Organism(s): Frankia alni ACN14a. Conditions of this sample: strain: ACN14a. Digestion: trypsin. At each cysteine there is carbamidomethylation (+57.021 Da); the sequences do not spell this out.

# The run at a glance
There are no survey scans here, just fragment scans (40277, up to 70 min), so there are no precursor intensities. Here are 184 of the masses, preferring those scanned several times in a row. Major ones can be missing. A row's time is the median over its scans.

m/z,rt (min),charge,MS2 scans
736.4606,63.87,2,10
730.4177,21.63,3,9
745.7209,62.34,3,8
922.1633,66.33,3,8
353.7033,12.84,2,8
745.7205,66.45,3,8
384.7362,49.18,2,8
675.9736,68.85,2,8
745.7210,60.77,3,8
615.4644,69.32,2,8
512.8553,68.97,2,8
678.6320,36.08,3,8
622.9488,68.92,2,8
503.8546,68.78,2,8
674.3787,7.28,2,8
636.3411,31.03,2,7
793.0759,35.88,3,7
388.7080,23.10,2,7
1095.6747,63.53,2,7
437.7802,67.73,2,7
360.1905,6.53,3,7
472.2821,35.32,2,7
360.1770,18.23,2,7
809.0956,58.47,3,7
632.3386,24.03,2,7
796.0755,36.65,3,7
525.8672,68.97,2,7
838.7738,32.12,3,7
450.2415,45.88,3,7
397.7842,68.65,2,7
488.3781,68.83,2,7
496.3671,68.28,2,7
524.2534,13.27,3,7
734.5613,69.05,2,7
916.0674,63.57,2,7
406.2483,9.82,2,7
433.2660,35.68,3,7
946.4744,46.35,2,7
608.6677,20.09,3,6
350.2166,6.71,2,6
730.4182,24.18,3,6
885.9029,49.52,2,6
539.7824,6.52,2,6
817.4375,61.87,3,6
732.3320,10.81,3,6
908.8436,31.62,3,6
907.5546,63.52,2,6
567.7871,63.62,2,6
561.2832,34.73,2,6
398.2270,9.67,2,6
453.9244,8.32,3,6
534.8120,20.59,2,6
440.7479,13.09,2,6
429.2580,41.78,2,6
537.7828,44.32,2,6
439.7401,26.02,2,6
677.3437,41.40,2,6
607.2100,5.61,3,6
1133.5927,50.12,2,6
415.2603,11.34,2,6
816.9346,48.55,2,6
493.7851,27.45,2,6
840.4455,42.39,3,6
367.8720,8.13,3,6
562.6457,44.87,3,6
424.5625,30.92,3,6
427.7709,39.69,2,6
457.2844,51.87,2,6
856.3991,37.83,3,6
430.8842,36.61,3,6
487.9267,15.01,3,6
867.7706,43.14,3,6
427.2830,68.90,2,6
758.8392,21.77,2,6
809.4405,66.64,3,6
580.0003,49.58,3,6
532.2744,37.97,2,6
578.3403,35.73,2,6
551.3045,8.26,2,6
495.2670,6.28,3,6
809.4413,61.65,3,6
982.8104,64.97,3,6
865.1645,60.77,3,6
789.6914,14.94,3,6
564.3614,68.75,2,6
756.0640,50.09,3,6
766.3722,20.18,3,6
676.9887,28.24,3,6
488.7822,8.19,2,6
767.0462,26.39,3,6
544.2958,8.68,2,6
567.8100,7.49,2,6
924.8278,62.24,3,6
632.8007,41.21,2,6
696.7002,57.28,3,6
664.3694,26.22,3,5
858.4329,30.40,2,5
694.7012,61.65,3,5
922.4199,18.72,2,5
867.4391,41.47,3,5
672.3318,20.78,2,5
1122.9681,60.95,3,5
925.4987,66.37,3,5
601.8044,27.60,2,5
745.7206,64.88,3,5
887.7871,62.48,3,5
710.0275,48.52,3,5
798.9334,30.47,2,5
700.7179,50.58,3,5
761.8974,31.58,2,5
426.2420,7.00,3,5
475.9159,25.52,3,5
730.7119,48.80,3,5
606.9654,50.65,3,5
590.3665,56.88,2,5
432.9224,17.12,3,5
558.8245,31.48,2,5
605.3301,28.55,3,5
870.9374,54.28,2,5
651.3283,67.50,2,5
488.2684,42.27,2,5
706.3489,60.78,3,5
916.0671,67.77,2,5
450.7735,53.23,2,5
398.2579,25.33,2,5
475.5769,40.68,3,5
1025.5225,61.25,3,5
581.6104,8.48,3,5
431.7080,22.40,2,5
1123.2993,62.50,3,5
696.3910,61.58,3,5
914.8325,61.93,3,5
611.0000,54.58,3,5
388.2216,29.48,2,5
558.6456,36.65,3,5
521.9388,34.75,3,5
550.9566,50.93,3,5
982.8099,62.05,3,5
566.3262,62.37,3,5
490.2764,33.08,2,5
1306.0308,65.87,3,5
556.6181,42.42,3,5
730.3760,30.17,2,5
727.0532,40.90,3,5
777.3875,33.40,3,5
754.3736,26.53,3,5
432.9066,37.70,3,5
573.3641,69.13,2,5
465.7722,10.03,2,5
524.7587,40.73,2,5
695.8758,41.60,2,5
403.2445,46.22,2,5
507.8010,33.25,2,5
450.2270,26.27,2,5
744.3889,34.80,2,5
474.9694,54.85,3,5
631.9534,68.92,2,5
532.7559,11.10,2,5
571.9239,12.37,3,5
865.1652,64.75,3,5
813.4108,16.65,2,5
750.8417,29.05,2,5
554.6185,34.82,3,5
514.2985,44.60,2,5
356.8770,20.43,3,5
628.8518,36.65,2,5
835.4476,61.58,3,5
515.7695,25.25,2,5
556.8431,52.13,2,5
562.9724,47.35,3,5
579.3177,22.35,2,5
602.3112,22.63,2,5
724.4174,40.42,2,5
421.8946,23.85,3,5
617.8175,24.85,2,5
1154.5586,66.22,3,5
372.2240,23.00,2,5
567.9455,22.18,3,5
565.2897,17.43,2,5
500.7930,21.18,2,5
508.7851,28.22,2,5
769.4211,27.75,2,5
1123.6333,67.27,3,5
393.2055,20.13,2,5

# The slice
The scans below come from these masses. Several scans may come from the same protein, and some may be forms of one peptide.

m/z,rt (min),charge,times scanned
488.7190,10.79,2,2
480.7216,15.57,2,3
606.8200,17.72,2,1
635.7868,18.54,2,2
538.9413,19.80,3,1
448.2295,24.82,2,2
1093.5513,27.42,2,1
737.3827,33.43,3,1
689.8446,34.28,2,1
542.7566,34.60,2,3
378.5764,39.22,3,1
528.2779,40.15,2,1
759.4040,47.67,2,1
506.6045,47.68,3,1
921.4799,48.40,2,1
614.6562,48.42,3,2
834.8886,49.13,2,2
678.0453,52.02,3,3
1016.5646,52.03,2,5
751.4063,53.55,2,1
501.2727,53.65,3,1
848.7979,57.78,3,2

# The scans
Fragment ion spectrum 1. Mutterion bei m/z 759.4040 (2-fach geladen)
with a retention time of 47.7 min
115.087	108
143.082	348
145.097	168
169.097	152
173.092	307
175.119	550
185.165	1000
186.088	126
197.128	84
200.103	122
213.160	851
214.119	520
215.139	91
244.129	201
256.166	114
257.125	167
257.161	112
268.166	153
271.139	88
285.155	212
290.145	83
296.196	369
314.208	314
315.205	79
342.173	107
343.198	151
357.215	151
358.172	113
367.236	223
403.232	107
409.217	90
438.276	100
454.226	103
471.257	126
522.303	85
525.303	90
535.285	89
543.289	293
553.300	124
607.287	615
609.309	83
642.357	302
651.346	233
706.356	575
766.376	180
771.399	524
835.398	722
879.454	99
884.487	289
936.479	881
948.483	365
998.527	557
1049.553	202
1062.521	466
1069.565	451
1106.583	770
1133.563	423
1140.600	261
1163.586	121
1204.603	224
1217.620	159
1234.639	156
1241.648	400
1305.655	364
Labelled peaks: 175.119 -> y(1) | 290.145 -> y(2) | 403.232 -> y(3) | 607.287 -> y(5) | 706.356 -> y(6) | 835.398 -> y(7) | 948.483 -> y(8) | 1062.521 -> y(9) | 1133.563 -> y(10) | 1204.603 -> y(11) | 1305.655 -> y(12) | 213.160 -> b(2) | 314.208 -> b(3) | 543.289 -> y(5)-CH4SO | 642.357 -> y(6)-CH4SO | 771.399 -> y(7)-CH4SO | 884.487 -> y(8)-CH4SO | 998.527 -> y(9)-CH4SO | 1069.565 -> y(10)-CH4SO | 1140.600 -> y(11)-CH4SO | 1241.648 -> y(12)-CH4SO | 296.196 -> b(3)-H2O | 367.236 -> b(4)-H2O | 438.276 -> b(5)-H2O | 553.300 -> b(6)-NH3 | 185.165 -> a(2) | 145.097 -> TA-CO internal | 173.092 -> TA internal | 186.088 -> AN internal | 197.128 -> LT-H2O internal | 215.139 -> LT internal | 244.129 -> TAA internal | 257.125 -> AAN internal | 357.215 -> LTAA internal | 358.172 -> TAAN internal
Candidate: VLTAANLEVGM[Oxidation]LDR
ID confidence: confident
Likely also present: AAAAQGIGIDELYAR (2+, m/z 759.90): 143.082 -> b(2) | 214.119 -> b(3) | 285.155 -> b(4) | 409.217 -> y(3) | 522.303 -> y(4) | 651.346 -> y(5) | 766.376 -> y(6) | 879.454 -> y(7) | 936.479 -> y(8) | 1106.583 -> y(10) | 1234.639 -> y(11)

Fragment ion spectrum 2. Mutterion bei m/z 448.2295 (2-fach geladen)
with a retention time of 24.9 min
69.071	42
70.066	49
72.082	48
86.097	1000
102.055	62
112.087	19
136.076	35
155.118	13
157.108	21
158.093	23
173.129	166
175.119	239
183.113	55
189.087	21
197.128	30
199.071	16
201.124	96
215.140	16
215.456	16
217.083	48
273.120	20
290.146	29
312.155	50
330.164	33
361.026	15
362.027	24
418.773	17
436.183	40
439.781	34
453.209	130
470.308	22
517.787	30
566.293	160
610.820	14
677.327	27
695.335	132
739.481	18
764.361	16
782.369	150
Labelled peaks: 175.119 -> y(1) | 290.146 -> y(2) | 453.209 -> y(3) | 566.293 -> y(4) | 695.335 -> y(5) | 782.369 -> y(6) | 201.124 -> b(2) | 330.164 -> b(3) | 157.108 -> y(1)-H2O | 158.093 -> y(1)-NH3 | 273.120 -> y(2)-NH3 | 436.183 -> y(3)-NH3 | 677.327 -> y(5)-H2O | 764.361 -> y(6)-H2O | 183.113 -> b(2)-H2O | 312.155 -> b(3)-H2O | 173.129 -> a(2) | 189.087 -> SE-CO internal | 199.071 -> SE-H2O internal | 217.083 -> SE internal | 86.097 -> imm L/I | 102.055 -> imm E | 112.087 -> imm R-NH3 | 136.076 -> imm Y
Candidate: ISEIYDR
ID confidence: confident

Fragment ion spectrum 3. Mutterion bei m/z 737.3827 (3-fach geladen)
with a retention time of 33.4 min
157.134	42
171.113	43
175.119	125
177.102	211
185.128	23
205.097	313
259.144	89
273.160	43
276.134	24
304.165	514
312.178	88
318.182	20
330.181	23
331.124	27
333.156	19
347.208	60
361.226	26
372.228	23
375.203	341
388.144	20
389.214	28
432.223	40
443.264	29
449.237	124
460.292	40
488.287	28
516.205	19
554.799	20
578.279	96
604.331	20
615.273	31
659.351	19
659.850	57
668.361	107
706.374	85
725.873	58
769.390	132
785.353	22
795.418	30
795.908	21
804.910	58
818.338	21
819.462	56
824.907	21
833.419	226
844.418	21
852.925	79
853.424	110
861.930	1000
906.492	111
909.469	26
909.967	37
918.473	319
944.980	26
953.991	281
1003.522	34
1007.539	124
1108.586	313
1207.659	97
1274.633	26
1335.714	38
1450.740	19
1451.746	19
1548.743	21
Labelled peaks: 175.119 -> y(1) | 312.178 -> y(2) | 449.237 -> y(3) | 578.279 -> y(4) | 706.374 -> y(5) | 819.462 -> y(6) | 906.492 -> y(7) | 1007.539 -> y(8) | 1108.586 -> y(9) | 554.799 -> y(9)^2 | 1207.659 -> y(10) | 604.331 -> y(10)^2 | 1335.714 -> y(11) | 668.361 -> y(11)^2 | 1450.740 -> y(12) | 725.873 -> y(12)^2 | 769.390 -> y(13)^2 | 804.910 -> y(14)^2 | 833.419 -> y(15)^2 | 861.930 -> y(16)^2 | 918.473 -> y(17)^2 | 953.991 -> y(18)^2 | 1003.522 -> y(19)^2 | 205.097 -> b(2) | 304.165 -> b(3) | 375.203 -> b(4) | 488.287 -> b(5) | 659.351 -> y(11)-H2O^2 | 659.850 -> y(11)-NH3^2 | 795.908 -> y(14)-H2O^2 | 824.907 -> y(15)-NH3^2 | 852.925 -> y(16)-H2O^2 | 853.424 -> y(16)-NH3^2 | 909.469 -> y(17)-H2O^2 | 909.967 -> y(17)-NH3^2 | 944.980 -> y(18)-H2O^2 | 177.102 -> a(2) | 347.208 -> a(4) | 460.292 -> a(5) | 157.134 -> AI-CO internal | 171.113 -> VA internal | 185.128 -> AI internal | 318.182 -> FVA internal | 331.124 -> SDQ internal | 1451.746 -> y(12) 13C
Candidate: GFVAIGGASDQVTTSLKEHHR
ID confidence: confident

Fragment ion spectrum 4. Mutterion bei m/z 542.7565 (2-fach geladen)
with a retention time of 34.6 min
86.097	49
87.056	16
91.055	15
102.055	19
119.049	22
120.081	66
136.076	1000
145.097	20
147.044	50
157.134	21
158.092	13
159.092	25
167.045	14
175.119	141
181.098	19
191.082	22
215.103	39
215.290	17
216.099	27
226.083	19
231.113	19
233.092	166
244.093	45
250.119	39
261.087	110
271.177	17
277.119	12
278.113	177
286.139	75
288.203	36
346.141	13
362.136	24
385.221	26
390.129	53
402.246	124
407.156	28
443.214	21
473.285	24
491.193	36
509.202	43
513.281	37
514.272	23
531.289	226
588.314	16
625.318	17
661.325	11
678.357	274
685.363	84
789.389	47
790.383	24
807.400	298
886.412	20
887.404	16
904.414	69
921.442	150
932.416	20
Labelled peaks: 175.119 -> y(1) | 288.203 -> y(2) | 402.246 -> y(3) | 531.289 -> y(4) | 678.357 -> y(5) | 807.400 -> y(6) | 921.442 -> y(7) | 278.113 -> b(2) | 407.156 -> b(3) | 158.092 -> y(1)-NH3 | 271.177 -> y(2)-NH3 | 385.221 -> y(3)-NH3 | 513.281 -> y(4)-H2O | 661.325 -> y(5)-NH3 | 789.389 -> y(6)-H2O | 904.414 -> y(7)-NH3 | 261.087 -> b(2)-NH3 | 390.129 -> b(3)-NH3 | 250.119 -> a(2) | 216.099 -> NE-CO internal | 226.083 -> NE-H2O internal | 244.093 -> NE internal | 277.119 -> EF internal | 86.097 -> imm L/I | 87.056 -> imm N | 102.055 -> imm E | 120.081 -> imm F | 136.076 -> imm Y
Candidate: YNEFENLR
ID confidence: confident

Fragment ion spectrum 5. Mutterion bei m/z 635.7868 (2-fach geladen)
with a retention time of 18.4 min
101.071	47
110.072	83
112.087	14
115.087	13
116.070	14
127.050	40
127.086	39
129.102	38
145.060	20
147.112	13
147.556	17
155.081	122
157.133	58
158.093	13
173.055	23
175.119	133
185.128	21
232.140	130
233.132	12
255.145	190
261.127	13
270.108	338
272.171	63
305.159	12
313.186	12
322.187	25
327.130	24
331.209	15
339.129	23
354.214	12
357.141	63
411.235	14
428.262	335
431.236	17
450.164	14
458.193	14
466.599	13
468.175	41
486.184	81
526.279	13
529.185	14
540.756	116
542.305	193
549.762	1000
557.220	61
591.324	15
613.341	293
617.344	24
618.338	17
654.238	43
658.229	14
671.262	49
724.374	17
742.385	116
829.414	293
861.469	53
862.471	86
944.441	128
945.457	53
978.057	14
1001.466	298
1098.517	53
Labelled peaks: 175.119 -> y(1) | 232.140 -> y(2) | 331.209 -> y(3) | 428.262 -> y(4) | 542.305 -> y(5) | 613.341 -> y(6) | 742.385 -> y(7) | 829.414 -> y(8) | 944.441 -> y(9) | 1001.466 -> y(10) | 1098.517 -> y(11) | 549.762 -> y(11)^2 | 173.055 -> b(2) | 270.108 -> b(3) | 327.130 -> b(4) | 529.185 -> b(6) | 658.229 -> b(7) | 158.093 -> y(1)-NH3 | 411.235 -> y(4)-NH3 | 724.374 -> y(7)-H2O | 540.756 -> y(11)-H2O^2 | 145.060 -> a(2) | 127.086 -> PG-CO internal | 155.081 -> PG internal | 357.141 -> PGDS internal | 486.184 -> PGDSE internal | 557.220 -> PGDSEA internal | 112.087 -> imm R-NH3
Candidate: GDPGDSEANPVGR
ID confidence: confident

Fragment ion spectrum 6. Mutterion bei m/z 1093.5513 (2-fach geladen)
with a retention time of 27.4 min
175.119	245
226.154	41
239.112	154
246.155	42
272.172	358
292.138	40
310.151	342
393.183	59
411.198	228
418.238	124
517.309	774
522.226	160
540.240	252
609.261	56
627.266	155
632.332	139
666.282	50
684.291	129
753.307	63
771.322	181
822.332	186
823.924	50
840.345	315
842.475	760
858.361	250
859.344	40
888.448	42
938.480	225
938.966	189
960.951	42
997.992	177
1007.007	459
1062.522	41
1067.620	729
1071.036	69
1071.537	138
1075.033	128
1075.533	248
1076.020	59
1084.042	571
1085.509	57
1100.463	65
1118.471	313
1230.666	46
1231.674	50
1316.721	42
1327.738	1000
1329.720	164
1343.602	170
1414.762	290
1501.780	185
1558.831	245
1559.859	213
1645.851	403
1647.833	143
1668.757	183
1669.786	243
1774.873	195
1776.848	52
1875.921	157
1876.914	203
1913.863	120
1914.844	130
Labelled peaks: none
Candidate: unknown

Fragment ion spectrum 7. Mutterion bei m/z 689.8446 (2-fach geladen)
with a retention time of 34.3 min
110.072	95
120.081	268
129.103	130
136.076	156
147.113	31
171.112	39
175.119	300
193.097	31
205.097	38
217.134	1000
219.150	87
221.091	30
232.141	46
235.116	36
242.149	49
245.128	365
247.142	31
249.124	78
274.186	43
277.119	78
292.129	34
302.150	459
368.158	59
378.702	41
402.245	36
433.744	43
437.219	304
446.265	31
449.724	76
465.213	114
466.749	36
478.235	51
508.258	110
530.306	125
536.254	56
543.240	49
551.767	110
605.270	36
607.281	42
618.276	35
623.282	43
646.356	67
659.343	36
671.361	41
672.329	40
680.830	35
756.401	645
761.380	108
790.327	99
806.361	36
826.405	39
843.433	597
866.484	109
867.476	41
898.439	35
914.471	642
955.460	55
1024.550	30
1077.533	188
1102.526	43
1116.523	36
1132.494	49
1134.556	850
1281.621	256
Labelled peaks: 175.119 -> y(1) | 274.186 -> y(2) | 402.245 -> y(3) | 530.306 -> y(4) | 659.343 -> y(5) | 756.401 -> y(6) | 378.702 -> y(6)^2 | 843.433 -> y(7) | 914.471 -> y(8) | 1077.533 -> y(9) | 1134.556 -> y(10) | 1281.621 -> y(11) | 245.128 -> b(2) | 302.150 -> b(3) | 465.213 -> b(4) | 536.254 -> b(5) | 623.282 -> b(6) | 826.405 -> y(7)-NH3 | 605.270 -> b(6)-H2O | 217.134 -> a(2) | 437.219 -> a(4) | 508.258 -> a(5) | 680.830 -> parent-H2O^2 | 193.097 -> GY-CO internal | 205.097 -> FG internal | 221.091 -> GY internal | 292.129 -> GYA internal | 368.158 -> FGY internal | 120.081 -> imm F | 136.076 -> imm Y
Candidate: PFGYASPEQQVR
ID confidence: confident

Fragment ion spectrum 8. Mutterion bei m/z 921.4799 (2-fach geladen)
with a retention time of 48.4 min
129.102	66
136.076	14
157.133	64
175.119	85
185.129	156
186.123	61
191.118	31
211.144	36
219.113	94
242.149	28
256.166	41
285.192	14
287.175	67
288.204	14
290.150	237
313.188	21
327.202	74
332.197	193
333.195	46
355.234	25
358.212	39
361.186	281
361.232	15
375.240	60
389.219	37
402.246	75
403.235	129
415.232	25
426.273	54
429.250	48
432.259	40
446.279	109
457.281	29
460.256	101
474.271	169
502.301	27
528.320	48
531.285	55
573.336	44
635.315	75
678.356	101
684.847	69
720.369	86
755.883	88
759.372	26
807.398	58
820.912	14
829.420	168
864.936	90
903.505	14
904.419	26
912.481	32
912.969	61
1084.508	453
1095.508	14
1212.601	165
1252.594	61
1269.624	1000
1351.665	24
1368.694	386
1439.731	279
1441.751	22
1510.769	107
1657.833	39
Compared with scan 4, this peptide measures about 757.45 Da heavier. Shared peaks include that scan's y(1), y(2), y(3), y(4), y(5) and y(6).
Labelled peaks: 175.119 -> y(1) | 288.204 -> y(2) | 402.246 -> y(3) | 531.285 -> y(4) | 678.356 -> y(5) | 807.398 -> y(6) | 1084.508 -> y(8) | 1212.601 -> y(9) | 1269.624 -> y(10) | 635.315 -> y(10)^2 | 1368.694 -> y(11) | 684.847 -> y(11)^2 | 1439.731 -> y(12) | 720.369 -> y(12)^2 | 1510.769 -> y(13) | 755.883 -> y(13)^2 | 1657.833 -> y(14) | 829.420 -> y(14)^2 | 864.936 -> y(15)^2 | 185.129 -> b(2) | 332.197 -> b(3) | 403.235 -> b(4) | 474.271 -> b(5) | 573.336 -> b(6) | 904.419 -> y(7)-NH3 | 1252.594 -> y(10)-NH3 | 1351.665 -> y(11)-NH3 | 820.912 -> y(14)-NH3^2 | 903.505 -> b(9)-H2O | 157.133 -> a(2) | 375.240 -> a(4) | 446.279 -> a(5) | 912.481 -> parent-H2O^2 | 912.969 -> parent-NH3^2 | 186.123 -> GK internal | 191.118 -> AF-CO internal | 219.113 -> AF internal | 242.149 -> AAV internal | 285.192 -> VGK internal | 290.150 -> AFA internal | 361.186 -> AFAA internal | 389.219 -> FAAV internal | 136.076 -> imm Y
Candidate: IAFAAVGKYNEFENLR
ID confidence: confident

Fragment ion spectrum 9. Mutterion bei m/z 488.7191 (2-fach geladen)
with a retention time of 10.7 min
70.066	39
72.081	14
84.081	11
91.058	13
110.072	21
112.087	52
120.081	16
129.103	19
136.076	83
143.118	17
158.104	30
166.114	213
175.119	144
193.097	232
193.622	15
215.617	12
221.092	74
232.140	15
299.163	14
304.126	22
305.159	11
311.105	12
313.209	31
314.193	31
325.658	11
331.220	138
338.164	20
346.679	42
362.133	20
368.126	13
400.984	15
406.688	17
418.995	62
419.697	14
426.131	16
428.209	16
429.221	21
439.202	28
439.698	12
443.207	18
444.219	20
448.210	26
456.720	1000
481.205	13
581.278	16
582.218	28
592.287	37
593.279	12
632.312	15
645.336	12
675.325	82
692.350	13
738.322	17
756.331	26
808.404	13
Labelled peaks: 175.119 -> y(1) | 331.220 -> y(2) | 305.159 -> y(4)^2 | 221.092 -> b(2) | 368.126 -> b(3) | 313.209 -> y(2)-H2O | 314.193 -> y(2)-NH3 | 429.221 -> y(3)-NH3 | 592.287 -> y(4)-NH3 | 692.350 -> y(5)-CH4SO | 304.126 -> b(3)-CH4SO | 582.218 -> b(5)-CH4SO | 738.322 -> b(6)-CH4SO | 193.097 -> a(2) | 456.720 -> parent-CH4SO^2 | 426.131 -> M[Oxidation]YD internal | 112.087 -> imm R-NH3 | 136.076 -> imm Y
Candidate: GYM[Oxidation]YDRR
ID confidence: confident

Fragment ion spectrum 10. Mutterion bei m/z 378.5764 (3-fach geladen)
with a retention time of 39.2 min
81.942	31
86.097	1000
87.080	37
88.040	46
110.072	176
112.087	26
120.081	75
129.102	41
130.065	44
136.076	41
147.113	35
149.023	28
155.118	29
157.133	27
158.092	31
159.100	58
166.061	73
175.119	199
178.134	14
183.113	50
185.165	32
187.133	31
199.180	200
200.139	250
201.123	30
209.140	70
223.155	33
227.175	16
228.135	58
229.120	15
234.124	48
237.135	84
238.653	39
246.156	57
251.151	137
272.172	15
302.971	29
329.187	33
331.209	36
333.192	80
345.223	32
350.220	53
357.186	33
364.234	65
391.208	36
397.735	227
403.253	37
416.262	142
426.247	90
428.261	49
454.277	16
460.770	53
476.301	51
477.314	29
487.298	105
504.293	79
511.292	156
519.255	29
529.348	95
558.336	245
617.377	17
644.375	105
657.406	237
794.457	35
Labelled peaks: 175.119 -> y(1) | 246.156 -> y(2) | 416.262 -> y(4) | 487.298 -> y(5) | 558.336 -> y(6) | 657.406 -> y(7) | 794.457 -> y(8) | 397.735 -> y(8)^2 | 454.277 -> y(9)^2 | 227.175 -> b(2) | 477.314 -> b(4) | 158.092 -> y(1)-NH3 | 199.180 -> a(2) | 209.140 -> HV-CO internal | 223.155 -> IH-CO internal | 237.135 -> HV internal | 251.151 -> IH internal | 350.220 -> IHV internal | 364.234 -> LIH internal | 86.097 -> imm L/I | 110.072 -> imm H | 112.087 -> imm R-NH3
Candidate: LLIHVAAGLAR
ID confidence: confident

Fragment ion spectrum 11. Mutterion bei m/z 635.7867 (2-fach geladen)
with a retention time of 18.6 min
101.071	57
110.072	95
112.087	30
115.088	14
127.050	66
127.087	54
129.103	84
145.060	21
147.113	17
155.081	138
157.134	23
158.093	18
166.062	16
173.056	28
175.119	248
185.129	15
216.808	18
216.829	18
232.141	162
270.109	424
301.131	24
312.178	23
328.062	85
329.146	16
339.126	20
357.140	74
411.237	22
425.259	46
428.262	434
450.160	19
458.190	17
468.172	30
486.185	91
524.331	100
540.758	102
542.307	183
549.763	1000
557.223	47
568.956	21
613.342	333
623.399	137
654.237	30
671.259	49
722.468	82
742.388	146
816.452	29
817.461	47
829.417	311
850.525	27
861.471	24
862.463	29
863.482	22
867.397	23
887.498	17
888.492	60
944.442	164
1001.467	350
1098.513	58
Same precursor as scan 5 and at about the same time. Shared peaks include that scan's y(5), y(6), y(7), y(8), y(9), y(10), y(11) and y(11)^2.
Labelled peaks: 175.119 -> y(1) | 232.141 -> y(2) | 428.262 -> y(4) | 542.307 -> y(5) | 613.342 -> y(6) | 742.388 -> y(7) | 829.417 -> y(8) | 944.442 -> y(9) | 1001.467 -> y(10) | 1098.513 -> y(11) | 549.763 -> y(11)^2 | 173.056 -> b(2) | 270.109 -> b(3) | 158.093 -> y(1)-NH3 | 411.237 -> y(4)-NH3 | 540.758 -> y(11)-H2O^2 | 145.060 -> a(2) | 127.087 -> PG-CO internal | 155.081 -> PG internal | 357.140 -> PGDS internal | 486.185 -> PGDSE internal | 557.223 -> PGDSEA internal | 112.087 -> imm R-NH3
Candidate: GDPGDSEANPVGR
ID confidence: confident

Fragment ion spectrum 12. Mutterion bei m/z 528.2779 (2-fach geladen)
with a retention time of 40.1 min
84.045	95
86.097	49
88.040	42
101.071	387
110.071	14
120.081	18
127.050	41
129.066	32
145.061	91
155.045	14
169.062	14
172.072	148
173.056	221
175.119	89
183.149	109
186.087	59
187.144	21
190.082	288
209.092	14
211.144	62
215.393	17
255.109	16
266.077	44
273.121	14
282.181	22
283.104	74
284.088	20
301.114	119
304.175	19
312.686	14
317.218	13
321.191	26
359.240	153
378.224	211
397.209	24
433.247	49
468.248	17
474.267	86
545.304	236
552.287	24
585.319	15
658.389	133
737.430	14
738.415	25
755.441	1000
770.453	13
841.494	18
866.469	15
Labelled peaks: 175.119 -> y(1) | 359.240 -> y(3) | 474.267 -> y(4) | 545.304 -> y(5) | 658.389 -> y(6) | 755.441 -> y(7) | 378.224 -> y(7)^2 | 173.056 -> b(2) | 301.114 -> b(3) | 737.430 -> y(7)-H2O | 738.415 -> y(7)-NH3 | 866.469 -> y(8)-NH3 | 433.247 -> y(8)-H2O^2 | 155.045 -> b(2)-H2O | 283.104 -> b(3)-H2O | 284.088 -> b(3)-NH3 | 88.040 -> a(1) | 145.061 -> a(2) | 273.121 -> a(3) | 183.149 -> PL-CO internal | 186.087 -> GQ internal | 211.144 -> PL internal | 282.181 -> PLA internal | 397.209 -> PLAD internal | 468.248 -> PLADA internal | 84.045 -> imm Q-NH3 | 86.097 -> imm L/I | 101.071 -> imm Q
Candidate: DGQPLADALR
ID confidence: confident

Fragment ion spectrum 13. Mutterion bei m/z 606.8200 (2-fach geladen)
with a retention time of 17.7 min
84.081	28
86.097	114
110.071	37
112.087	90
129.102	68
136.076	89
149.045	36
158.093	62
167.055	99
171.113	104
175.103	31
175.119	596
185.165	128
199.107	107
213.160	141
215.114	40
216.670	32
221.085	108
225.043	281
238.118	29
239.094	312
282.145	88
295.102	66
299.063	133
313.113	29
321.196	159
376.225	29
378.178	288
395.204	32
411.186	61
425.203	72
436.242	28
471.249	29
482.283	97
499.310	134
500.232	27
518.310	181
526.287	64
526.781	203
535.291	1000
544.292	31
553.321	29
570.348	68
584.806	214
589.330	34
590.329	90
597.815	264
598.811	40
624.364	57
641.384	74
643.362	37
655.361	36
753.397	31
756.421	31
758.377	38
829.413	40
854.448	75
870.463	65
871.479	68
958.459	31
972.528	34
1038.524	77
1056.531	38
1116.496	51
Labelled peaks: 175.119 -> y(1) | 499.310 -> y(4) | 570.348 -> y(5) | 641.384 -> y(6) | 321.196 -> y(6)^2 | 871.479 -> y(8) | 436.242 -> y(8)^2 | 972.528 -> y(9) | 535.291 -> y(10)^2 | 1038.524 -> b(10) | 158.093 -> y(1)-NH3 | 482.283 -> y(4)-NH3 | 553.321 -> y(5)-NH3 | 624.364 -> y(6)-NH3 | 753.397 -> y(7)-NH3 | 854.448 -> y(8)-NH3 | 526.287 -> y(10)-H2O^2 | 526.781 -> y(10)-NH3^2 | 425.203 -> b(4)-H2O | 597.815 -> parent-H2O^2 | 171.113 -> PT-CO internal | 199.107 -> PT internal | 112.087 -> imm R-NH3
Candidate: [Acetyl]-TPTTEAAPARR
ID confidence: confident

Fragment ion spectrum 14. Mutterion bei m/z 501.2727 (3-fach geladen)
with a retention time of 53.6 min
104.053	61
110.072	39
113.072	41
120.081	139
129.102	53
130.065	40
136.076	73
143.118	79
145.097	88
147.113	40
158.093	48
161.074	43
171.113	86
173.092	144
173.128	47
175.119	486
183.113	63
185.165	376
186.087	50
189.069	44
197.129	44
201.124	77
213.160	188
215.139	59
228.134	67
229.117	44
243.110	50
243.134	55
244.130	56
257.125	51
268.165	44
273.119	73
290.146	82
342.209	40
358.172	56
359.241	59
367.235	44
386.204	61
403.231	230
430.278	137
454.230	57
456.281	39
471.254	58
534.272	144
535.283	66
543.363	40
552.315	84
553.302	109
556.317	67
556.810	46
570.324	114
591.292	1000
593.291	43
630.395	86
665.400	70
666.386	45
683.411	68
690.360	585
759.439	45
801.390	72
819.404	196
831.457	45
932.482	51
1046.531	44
Compared with scan 1, this peptide measures about 16.00 Da lighter. Recurring here: that scan's b(2), y(1), y(2) and y(3). Moved by the same mass: that scan's y(5) to 591.292, y(6) to 690.360, y(7) to 819.404, y(8) to 932.482, y(9) to 1046.531.
Labelled peaks: 175.119 -> y(1) | 290.146 -> y(2) | 403.231 -> y(3) | 534.272 -> y(4) | 591.292 -> y(5) | 690.360 -> y(6) | 819.404 -> y(7) | 932.482 -> y(8) | 1046.531 -> y(9) | 213.160 -> b(2) | 456.281 -> b(5) | 570.324 -> b(6) | 683.411 -> b(7) | 158.093 -> y(1)-NH3 | 273.119 -> y(2)-NH3 | 386.204 -> y(3)-NH3 | 801.390 -> y(7)-H2O | 367.235 -> b(4)-H2O | 552.315 -> b(6)-H2O | 553.302 -> b(6)-NH3 | 665.400 -> b(7)-H2O | 666.386 -> b(7)-NH3 | 185.165 -> a(2) | 145.097 -> TA-CO internal | 161.074 -> GM-CO internal | 173.092 -> TA internal | 186.087 -> AN internal | 189.069 -> GM internal | 197.129 -> LT-H2O internal | 201.124 -> EV-CO internal | 215.139 -> LT internal | 228.134 -> NL internal | 229.117 -> EV internal | 243.134 -> LE internal | 244.130 -> TAA internal | 257.125 -> AAN internal | 358.172 -> TAAN internal | 104.053 -> imm M
Candidate: VLTAANLEVGMLDR
ID confidence: confident

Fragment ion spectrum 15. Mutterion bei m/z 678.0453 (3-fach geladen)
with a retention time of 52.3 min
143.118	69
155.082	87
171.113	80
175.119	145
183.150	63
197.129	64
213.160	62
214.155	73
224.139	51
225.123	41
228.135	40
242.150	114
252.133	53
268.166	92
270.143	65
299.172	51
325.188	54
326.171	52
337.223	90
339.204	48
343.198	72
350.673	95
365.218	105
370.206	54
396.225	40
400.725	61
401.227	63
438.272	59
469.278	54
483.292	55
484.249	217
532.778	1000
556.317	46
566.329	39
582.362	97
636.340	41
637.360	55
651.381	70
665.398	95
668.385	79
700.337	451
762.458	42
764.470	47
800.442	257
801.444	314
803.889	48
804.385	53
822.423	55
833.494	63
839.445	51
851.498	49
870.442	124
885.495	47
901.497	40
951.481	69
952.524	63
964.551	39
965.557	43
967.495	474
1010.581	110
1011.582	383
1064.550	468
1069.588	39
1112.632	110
Labelled peaks: 175.119 -> y(1) | 700.337 -> y(6) | 350.673 -> y(6)^2 | 870.442 -> y(8) | 967.495 -> y(9) | 484.249 -> y(9)^2 | 1064.550 -> y(10) | 532.778 -> y(10)^2 | 171.113 -> b(2) | 469.278 -> b(5) | 582.362 -> b(6) | 665.398 -> b(7)-H2O | 764.470 -> b(8)-H2O | 851.498 -> b(9)-H2O | 143.118 -> a(2) | 155.082 -> PG internal | 197.129 -> VP internal | 228.135 -> VQ internal | 252.133 -> PPG internal | 268.166 -> PGL internal | 299.172 -> AVQ internal | 339.204 -> LPQ internal | 365.218 -> PPGL internal | 370.206 -> AVQA internal | 396.225 -> GLPQ internal
Candidate: VAVQALTVSVPPGLPQNGER
ID confidence: probable

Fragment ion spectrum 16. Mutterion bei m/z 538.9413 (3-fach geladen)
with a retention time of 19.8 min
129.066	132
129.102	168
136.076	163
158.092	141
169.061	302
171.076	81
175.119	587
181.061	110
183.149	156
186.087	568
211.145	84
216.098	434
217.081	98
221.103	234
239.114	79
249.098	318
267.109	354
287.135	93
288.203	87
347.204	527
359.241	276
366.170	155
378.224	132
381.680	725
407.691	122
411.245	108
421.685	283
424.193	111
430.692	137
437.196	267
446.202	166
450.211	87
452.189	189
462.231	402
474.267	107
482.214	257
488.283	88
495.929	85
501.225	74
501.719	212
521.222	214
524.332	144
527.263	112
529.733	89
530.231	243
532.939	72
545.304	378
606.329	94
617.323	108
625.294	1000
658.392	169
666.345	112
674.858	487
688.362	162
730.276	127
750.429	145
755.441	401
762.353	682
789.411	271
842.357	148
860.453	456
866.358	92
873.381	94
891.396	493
Relative to scan 12, the neutral mass is about 559.26 Da heavier. Shared peaks include scan 12's y(1), y(3), y(4), y(5), y(6), y(7) and y(7)^2.
Labelled peaks: 175.119 -> y(1) | 288.203 -> y(2) | 359.241 -> y(3) | 474.267 -> y(4) | 545.304 -> y(5) | 658.392 -> y(6) | 755.441 -> y(7) | 378.224 -> y(7)^2 | 606.329 -> y(11)^2 | 674.858 -> y(12)^2 | 495.929 -> y(13)^3 | 267.109 -> b(2) | 430.692 -> b(7)^2 | 158.092 -> y(1)-NH3 | 666.345 -> y(12)-NH3^2 | 249.098 -> b(2)-H2O | 421.685 -> b(7)-H2O^2 | 239.114 -> a(2) | 532.939 -> parent-H2O^3
Candidate: EHHRDGQPLADALR
ID confidence: confident
Likely also present: SQATAEAELR (2+, m/z 538.27): 216.098 -> b(2) | 287.135 -> b(3) | 488.283 -> y(4) | 617.323 -> y(5) | 688.362 -> y(6) | 789.411 -> y(7) | 860.453 -> y(8)

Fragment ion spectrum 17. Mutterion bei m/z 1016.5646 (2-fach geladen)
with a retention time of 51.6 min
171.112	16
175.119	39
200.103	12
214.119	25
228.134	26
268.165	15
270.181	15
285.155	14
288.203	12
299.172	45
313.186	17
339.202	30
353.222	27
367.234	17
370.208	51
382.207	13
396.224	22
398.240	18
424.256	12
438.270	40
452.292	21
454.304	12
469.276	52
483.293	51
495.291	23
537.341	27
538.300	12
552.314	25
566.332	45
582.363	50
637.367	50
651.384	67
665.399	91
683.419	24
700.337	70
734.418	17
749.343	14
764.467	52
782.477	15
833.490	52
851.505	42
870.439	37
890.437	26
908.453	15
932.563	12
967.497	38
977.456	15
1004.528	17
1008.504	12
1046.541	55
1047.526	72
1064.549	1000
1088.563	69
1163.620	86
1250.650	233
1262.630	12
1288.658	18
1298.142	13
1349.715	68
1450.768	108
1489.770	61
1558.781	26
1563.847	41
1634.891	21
The same neutral mass as scan 15, in a different charge state. The peaks in common include that scan's b(2), b(5), b(6), y(1), y(6), y(8), y(9) and y(10).
Labelled peaks: 175.119 -> y(1) | 700.337 -> y(6) | 870.439 -> y(8) | 967.497 -> y(9) | 1064.549 -> y(10) | 1163.620 -> y(11) | 1250.650 -> y(12) | 1349.715 -> y(13) | 1450.768 -> y(14) | 1563.847 -> y(15) | 1634.891 -> y(16) | 171.112 -> b(2) | 270.181 -> b(3) | 398.240 -> b(4) | 469.276 -> b(5) | 582.363 -> b(6) | 782.477 -> b(8) | 1046.541 -> y(10)-H2O | 1047.526 -> y(10)-NH3 | 665.399 -> b(7)-H2O | 764.467 -> b(8)-H2O | 851.505 -> b(9)-H2O | 200.103 -> QA internal | 228.134 -> VQ internal | 268.165 -> PGL internal | 299.172 -> AVQ internal | 313.186 -> QAL internal | 339.202 -> LPQ internal | 370.208 -> AVQA internal | 396.224 -> GLPQ internal
Candidate: VAVQALTVSVPPGLPQNGER
ID confidence: confident

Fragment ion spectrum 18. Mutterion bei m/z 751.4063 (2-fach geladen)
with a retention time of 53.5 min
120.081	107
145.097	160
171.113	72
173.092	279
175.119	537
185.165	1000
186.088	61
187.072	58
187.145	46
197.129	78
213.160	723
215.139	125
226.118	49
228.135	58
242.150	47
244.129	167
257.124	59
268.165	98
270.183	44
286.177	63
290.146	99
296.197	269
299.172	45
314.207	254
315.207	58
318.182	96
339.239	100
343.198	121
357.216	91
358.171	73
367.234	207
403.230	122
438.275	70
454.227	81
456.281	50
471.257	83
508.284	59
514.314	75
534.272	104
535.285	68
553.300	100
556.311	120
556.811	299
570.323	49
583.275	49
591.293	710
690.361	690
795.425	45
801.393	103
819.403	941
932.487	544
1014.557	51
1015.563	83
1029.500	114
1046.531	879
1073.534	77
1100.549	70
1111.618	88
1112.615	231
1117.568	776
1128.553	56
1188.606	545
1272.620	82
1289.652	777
The same neutral mass as scan 14, at another charge and at about the same time. Recurring here: that scan's y(2), y(3), y(4), y(5), y(6), y(7), y(8) and y(9).
Labelled peaks: 175.119 -> y(1) | 290.146 -> y(2) | 403.230 -> y(3) | 534.272 -> y(4) | 591.293 -> y(5) | 690.361 -> y(6) | 819.403 -> y(7) | 932.487 -> y(8) | 1046.531 -> y(9) | 1117.568 -> y(10) | 1188.606 -> y(11) | 1289.652 -> y(12) | 213.160 -> b(2) | 314.207 -> b(3) | 456.281 -> b(5) | 570.323 -> b(6) | 801.393 -> y(7)-H2O | 1029.500 -> y(9)-NH3 | 1100.549 -> y(10)-NH3 | 1272.620 -> y(12)-NH3 | 296.197 -> b(3)-H2O | 367.234 -> b(4)-H2O | 438.275 -> b(5)-H2O | 553.300 -> b(6)-NH3 | 795.425 -> b(8)-NH3 | 185.165 -> a(2) | 145.097 -> TA-CO internal | 173.092 -> TA internal | 186.088 -> AN internal | 187.145 -> LT-CO internal | 197.129 -> LT-H2O internal | 215.139 -> LT internal | 226.118 -> TAA-H2O internal | 228.135 -> NL internal | 244.129 -> TAA internal | 257.124 -> AAN internal | 268.165 -> LTA-H2O internal | 286.177 -> LTA internal | 299.172 -> ANL internal | 357.216 -> LTAA internal | 358.171 -> TAAN internal
Candidate: VLTAANLEVGMLDR
ID confidence: confident

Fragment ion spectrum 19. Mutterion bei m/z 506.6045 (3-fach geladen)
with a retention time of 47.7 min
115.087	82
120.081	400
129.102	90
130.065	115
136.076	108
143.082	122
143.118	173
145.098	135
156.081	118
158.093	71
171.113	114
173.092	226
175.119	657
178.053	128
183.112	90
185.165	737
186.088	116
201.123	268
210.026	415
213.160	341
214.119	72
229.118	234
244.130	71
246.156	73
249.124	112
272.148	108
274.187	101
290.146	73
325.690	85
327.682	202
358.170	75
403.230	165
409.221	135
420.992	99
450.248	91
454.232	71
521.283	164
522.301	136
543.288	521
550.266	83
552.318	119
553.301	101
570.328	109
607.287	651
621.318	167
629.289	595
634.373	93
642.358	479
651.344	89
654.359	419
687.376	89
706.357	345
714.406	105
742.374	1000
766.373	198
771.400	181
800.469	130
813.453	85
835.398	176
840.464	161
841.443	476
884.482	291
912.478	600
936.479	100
The same neutral mass as scan 1, at another charge and at about the same time. The peaks in common include scan 1's b(2), y(1), y(2), y(3), y(5), y(6) and y(7).
Labelled peaks: 175.119 -> y(1) | 290.146 -> y(2) | 403.230 -> y(3) | 550.266 -> y(4) | 607.287 -> y(5) | 706.357 -> y(6) | 835.398 -> y(7) | 213.160 -> b(2) | 570.328 -> b(6) | 158.093 -> y(1)-NH3 | 543.288 -> y(5)-CH4SO | 642.358 -> y(6)-CH4SO | 771.400 -> y(7)-CH4SO | 884.482 -> y(8)-CH4SO | 552.318 -> b(6)-H2O | 553.301 -> b(6)-NH3 | 185.165 -> a(2) | 244.130 -> TAA internal | 358.170 -> TAAN internal
Candidate: VLTAANLEVGM[Oxidation]LDR
ID confidence: confident

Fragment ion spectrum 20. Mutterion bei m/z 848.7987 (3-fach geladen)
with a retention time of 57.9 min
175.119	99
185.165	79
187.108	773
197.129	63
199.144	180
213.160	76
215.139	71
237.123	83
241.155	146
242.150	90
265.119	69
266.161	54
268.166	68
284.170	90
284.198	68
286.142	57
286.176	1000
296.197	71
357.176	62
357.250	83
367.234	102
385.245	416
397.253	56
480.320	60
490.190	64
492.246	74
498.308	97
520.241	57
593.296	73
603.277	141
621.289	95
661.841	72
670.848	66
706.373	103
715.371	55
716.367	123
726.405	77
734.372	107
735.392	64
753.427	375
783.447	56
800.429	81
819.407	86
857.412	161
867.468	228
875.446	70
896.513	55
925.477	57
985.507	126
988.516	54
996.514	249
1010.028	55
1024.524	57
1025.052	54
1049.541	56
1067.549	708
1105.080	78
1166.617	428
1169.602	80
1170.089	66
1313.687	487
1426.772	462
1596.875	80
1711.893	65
Labelled peaks: 284.170 -> y(2) | 397.253 -> y(3) | 498.308 -> y(4) | 753.427 -> y(7) | 867.468 -> y(8) | 996.514 -> y(9) | 1067.549 -> y(10) | 1166.617 -> y(11) | 1313.687 -> y(12) | 1426.772 -> y(13) | 1596.875 -> y(15) | 1711.893 -> y(16) | 187.108 -> b(2) | 286.176 -> b(3) | 385.245 -> b(4) | 266.161 -> y(2)-H2O | 1049.541 -> y(10)-H2O | 268.166 -> b(3)-H2O | 367.234 -> b(4)-H2O | 480.320 -> b(5)-H2O | 357.250 -> a(4) | 185.165 -> VI-CO internal | 197.129 -> IT-H2O internal | 199.144 -> VV internal | 213.160 -> VI internal | 215.139 -> IT internal | 237.123 -> TY-CO internal | 265.119 -> TY internal | 284.198 -> GIL internal | 286.142 -> DGI internal | 357.176 -> ADGI internal
Candidate: SVVVITYADGILFVAENPSATLHK
ID confidence: confident

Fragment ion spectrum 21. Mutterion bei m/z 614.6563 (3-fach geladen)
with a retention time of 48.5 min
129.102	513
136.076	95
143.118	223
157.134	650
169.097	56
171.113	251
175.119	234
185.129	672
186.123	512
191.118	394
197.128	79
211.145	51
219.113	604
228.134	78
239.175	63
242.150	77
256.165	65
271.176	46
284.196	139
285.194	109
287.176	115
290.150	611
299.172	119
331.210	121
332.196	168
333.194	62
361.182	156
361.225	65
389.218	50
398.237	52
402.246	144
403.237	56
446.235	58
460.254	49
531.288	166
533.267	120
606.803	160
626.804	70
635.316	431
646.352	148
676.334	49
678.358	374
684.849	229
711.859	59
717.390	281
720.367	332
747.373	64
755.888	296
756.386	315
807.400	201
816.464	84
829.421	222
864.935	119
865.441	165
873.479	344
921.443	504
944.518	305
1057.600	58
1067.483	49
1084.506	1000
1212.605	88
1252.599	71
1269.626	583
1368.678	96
The same neutral mass as scan 8, at another charge and at about the same time. Recurring here: that scan's y(9), y(10), y(10)^2, y(11)^2, y(12)^2, y(13)^2, y(14)^2 and y(15)^2.
Labelled peaks: 175.119 -> y(1) | 402.246 -> y(3) | 531.288 -> y(4) | 678.358 -> y(5) | 807.400 -> y(6) | 921.443 -> y(7) | 1084.506 -> y(8) | 1212.605 -> y(9) | 606.803 -> y(9)^2 | 1269.626 -> y(10) | 635.316 -> y(10)^2 | 684.849 -> y(11)^2 | 720.367 -> y(12)^2 | 755.888 -> y(13)^2 | 829.421 -> y(14)^2 | 864.935 -> y(15)^2 | 185.129 -> b(2) | 332.196 -> b(3) | 403.237 -> b(4) | 271.176 -> y(2)-NH3 | 1067.483 -> y(8)-NH3 | 1252.599 -> y(10)-NH3 | 626.804 -> y(10)-NH3^2 | 676.334 -> y(11)-NH3^2 | 747.373 -> y(13)-NH3^2 | 711.859 -> b(13)-H2O^2 | 157.134 -> a(2) | 143.118 -> AV-CO internal | 171.113 -> AV internal | 186.123 -> GK internal | 191.118 -> AF-CO internal | 219.113 -> AF internal | 228.134 -> NL internal | 242.150 -> AAV internal | 285.194 -> VGK internal | 290.150 -> AFA internal | 299.172 -> AAVG internal | 389.218 -> FAAV internal | 136.076 -> imm Y | 756.386 -> y(13)^2 13C | 865.441 -> y(15)^2 13C
Candidate: IAFAAVGKYNEFENLR
ID confidence: confident

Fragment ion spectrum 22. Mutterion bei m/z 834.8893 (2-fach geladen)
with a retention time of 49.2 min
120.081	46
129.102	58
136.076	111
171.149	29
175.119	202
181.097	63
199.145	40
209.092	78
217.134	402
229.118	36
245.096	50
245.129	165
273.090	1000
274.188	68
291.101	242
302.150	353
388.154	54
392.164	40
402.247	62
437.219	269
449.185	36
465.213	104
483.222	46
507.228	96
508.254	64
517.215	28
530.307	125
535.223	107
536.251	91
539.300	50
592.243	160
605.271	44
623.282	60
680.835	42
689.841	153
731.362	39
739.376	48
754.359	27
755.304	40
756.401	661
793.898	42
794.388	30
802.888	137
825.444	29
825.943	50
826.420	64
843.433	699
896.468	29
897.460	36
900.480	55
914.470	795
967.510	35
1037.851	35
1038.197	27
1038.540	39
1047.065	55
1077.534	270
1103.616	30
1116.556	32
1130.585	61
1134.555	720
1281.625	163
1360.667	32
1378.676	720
Against scan 7, the neutral mass is about 290.09 Da heavier. Recurring here: that scan's y(3), y(4), y(6), y(7), y(8), y(9), y(10) and y(11). Shifted by that mass: that scan's b(2) to 535.223 (b(4) here), b(3) to 592.243 (b(5) here), b(4) to 755.304 (b(6) here).
Labelled peaks: 175.119 -> y(1) | 274.188 -> y(2) | 402.247 -> y(3) | 530.307 -> y(4) | 756.401 -> y(6) | 843.433 -> y(7) | 914.470 -> y(8) | 1077.534 -> y(9) | 1134.555 -> y(10) | 1281.625 -> y(11) | 1378.676 -> y(12) | 689.841 -> y(12)^2 | 291.101 -> b(2) | 388.154 -> b(3) | 535.223 -> b(4) | 592.243 -> b(5) | 755.304 -> b(6) | 739.376 -> y(6)-NH3 | 896.468 -> y(8)-H2O | 1360.667 -> y(12)-H2O | 680.835 -> y(12)-H2O^2 | 754.359 -> y(13)-H2O^2 | 273.090 -> b(2)-H2O | 517.215 -> b(4)-H2O | 507.228 -> a(4) | 802.888 -> parent-CH4SO^2 | 217.134 -> PF-CO internal | 245.096 -> M[Oxidation]P internal | 245.129 -> PF internal | 302.150 -> PFG internal | 392.164 -> M[Oxidation]PF internal | 449.185 -> M[Oxidation]PFG internal | 465.213 -> PFGY internal | 483.222 -> PEQQ internal | 536.251 -> PFGYA internal | 623.282 -> PFGYAS internal | 120.081 -> imm F | 136.076 -> imm Y
Candidate: [Acetyl]-TM[Oxidation]PFGYASPEQQVR
ID confidence: confident

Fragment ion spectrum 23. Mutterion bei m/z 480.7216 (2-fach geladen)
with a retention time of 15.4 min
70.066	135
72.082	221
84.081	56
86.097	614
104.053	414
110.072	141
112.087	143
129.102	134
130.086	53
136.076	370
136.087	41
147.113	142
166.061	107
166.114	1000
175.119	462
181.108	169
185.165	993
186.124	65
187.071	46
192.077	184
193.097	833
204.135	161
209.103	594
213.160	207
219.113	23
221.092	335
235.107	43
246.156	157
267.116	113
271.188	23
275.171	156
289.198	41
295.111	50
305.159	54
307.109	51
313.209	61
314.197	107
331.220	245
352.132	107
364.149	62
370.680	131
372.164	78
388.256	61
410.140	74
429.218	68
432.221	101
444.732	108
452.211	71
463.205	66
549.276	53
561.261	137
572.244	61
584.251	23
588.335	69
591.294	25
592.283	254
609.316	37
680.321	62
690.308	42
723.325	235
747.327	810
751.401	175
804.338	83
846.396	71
Compared with scan 9, the neutral mass is about 16.00 Da lighter. The peaks in common include scan 9's b(2), y(1), y(2) and y(4)^2. Shifted by that mass: scan 9's b(3) to 352.132.
Labelled peaks: 175.119 -> y(1) | 331.220 -> y(2) | 609.316 -> y(4) | 305.159 -> y(4)^2 | 370.680 -> y(5)^2 | 452.211 -> y(6)^2 | 221.092 -> b(2) | 352.132 -> b(3) | 313.209 -> y(2)-H2O | 314.197 -> y(2)-NH3 | 429.218 -> y(3)-NH3 | 591.294 -> y(4)-H2O | 592.283 -> y(4)-NH3 | 723.325 -> y(5)-NH3 | 193.097 -> a(2) | 410.140 -> MYD internal | 104.053 -> imm M | 112.087 -> imm R-NH3 | 136.076 -> imm Y
Candidate: GYMYDRR
ID confidence: confident
Likely also present: LVGEEGEAR (2+, m/z 480.24): 213.160 -> b(2) | 246.156 -> y(2) | 432.221 -> y(4) | 561.261 -> y(5) | 690.308 -> y(6) | 747.327 -> y(7) | 846.396 -> y(8)

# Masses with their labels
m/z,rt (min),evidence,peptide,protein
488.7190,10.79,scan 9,GYM[Oxidation]YDRR,prcA
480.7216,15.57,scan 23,GYMYDRR,prcA
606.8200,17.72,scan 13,[Acetyl]-TPTTEAAPARR,Membrane protein (Q0RJ62)
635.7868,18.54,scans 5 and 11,GDPGDSEANPVGR,Membrane protein (Q0RJ62)
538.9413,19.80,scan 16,EHHRDGQPLADALR,prcA
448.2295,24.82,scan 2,ISEIYDR,prcA
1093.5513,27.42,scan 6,unknown,-
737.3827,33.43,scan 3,GFVAIGGASDQVTTSLKEHHR,prcA
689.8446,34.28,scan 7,PFGYASPEQQVR,prcA
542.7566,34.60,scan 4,YNEFENLR,prcA
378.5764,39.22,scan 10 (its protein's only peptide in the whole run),LLIHVAAGLAR,ureA (rests on one peptide)
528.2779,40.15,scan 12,DGQPLADALR,prcA
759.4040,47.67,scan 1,VLTAANLEVGM[Oxidation]LDR,prcA
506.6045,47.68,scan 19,VLTAANLEVGM[Oxidation]LDR,prcA
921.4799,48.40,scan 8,IAFAAVGKYNEFENLR,prcA
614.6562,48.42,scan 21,IAFAAVGKYNEFENLR,prcA
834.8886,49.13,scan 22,[Acetyl]-TM[Oxidation]PFGYASPEQQVR,prcA
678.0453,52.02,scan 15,VAVQALTVSVPPGLPQNGER,prcA
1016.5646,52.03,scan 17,VAVQALTVSVPPGLPQNGER,prcA
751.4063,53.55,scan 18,VLTAANLEVGMLDR,prcA
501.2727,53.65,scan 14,VLTAANLEVGMLDR,prcA
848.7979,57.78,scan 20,SVVVITYADGILFVAENPSATLHK,prcA

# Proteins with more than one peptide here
- Scans 1, 2, 3, 4, 7, 8, 9, 12, 14, 15, 16, 17, 18, 19, 20, 21, 22 and 23: 12 peptides of Proteasome subunit alpha (prcA, Q0RLT6). These scans cover residues 2-15, 30-76, 87-93 and 151-215 of its 241 residues.
- Scans 5, 11 and 13: 2 peptides of Membrane protein (FRAAL3808, Q0RJ62). These scans cover residues 2-12 and 270-282 of its 655 residues.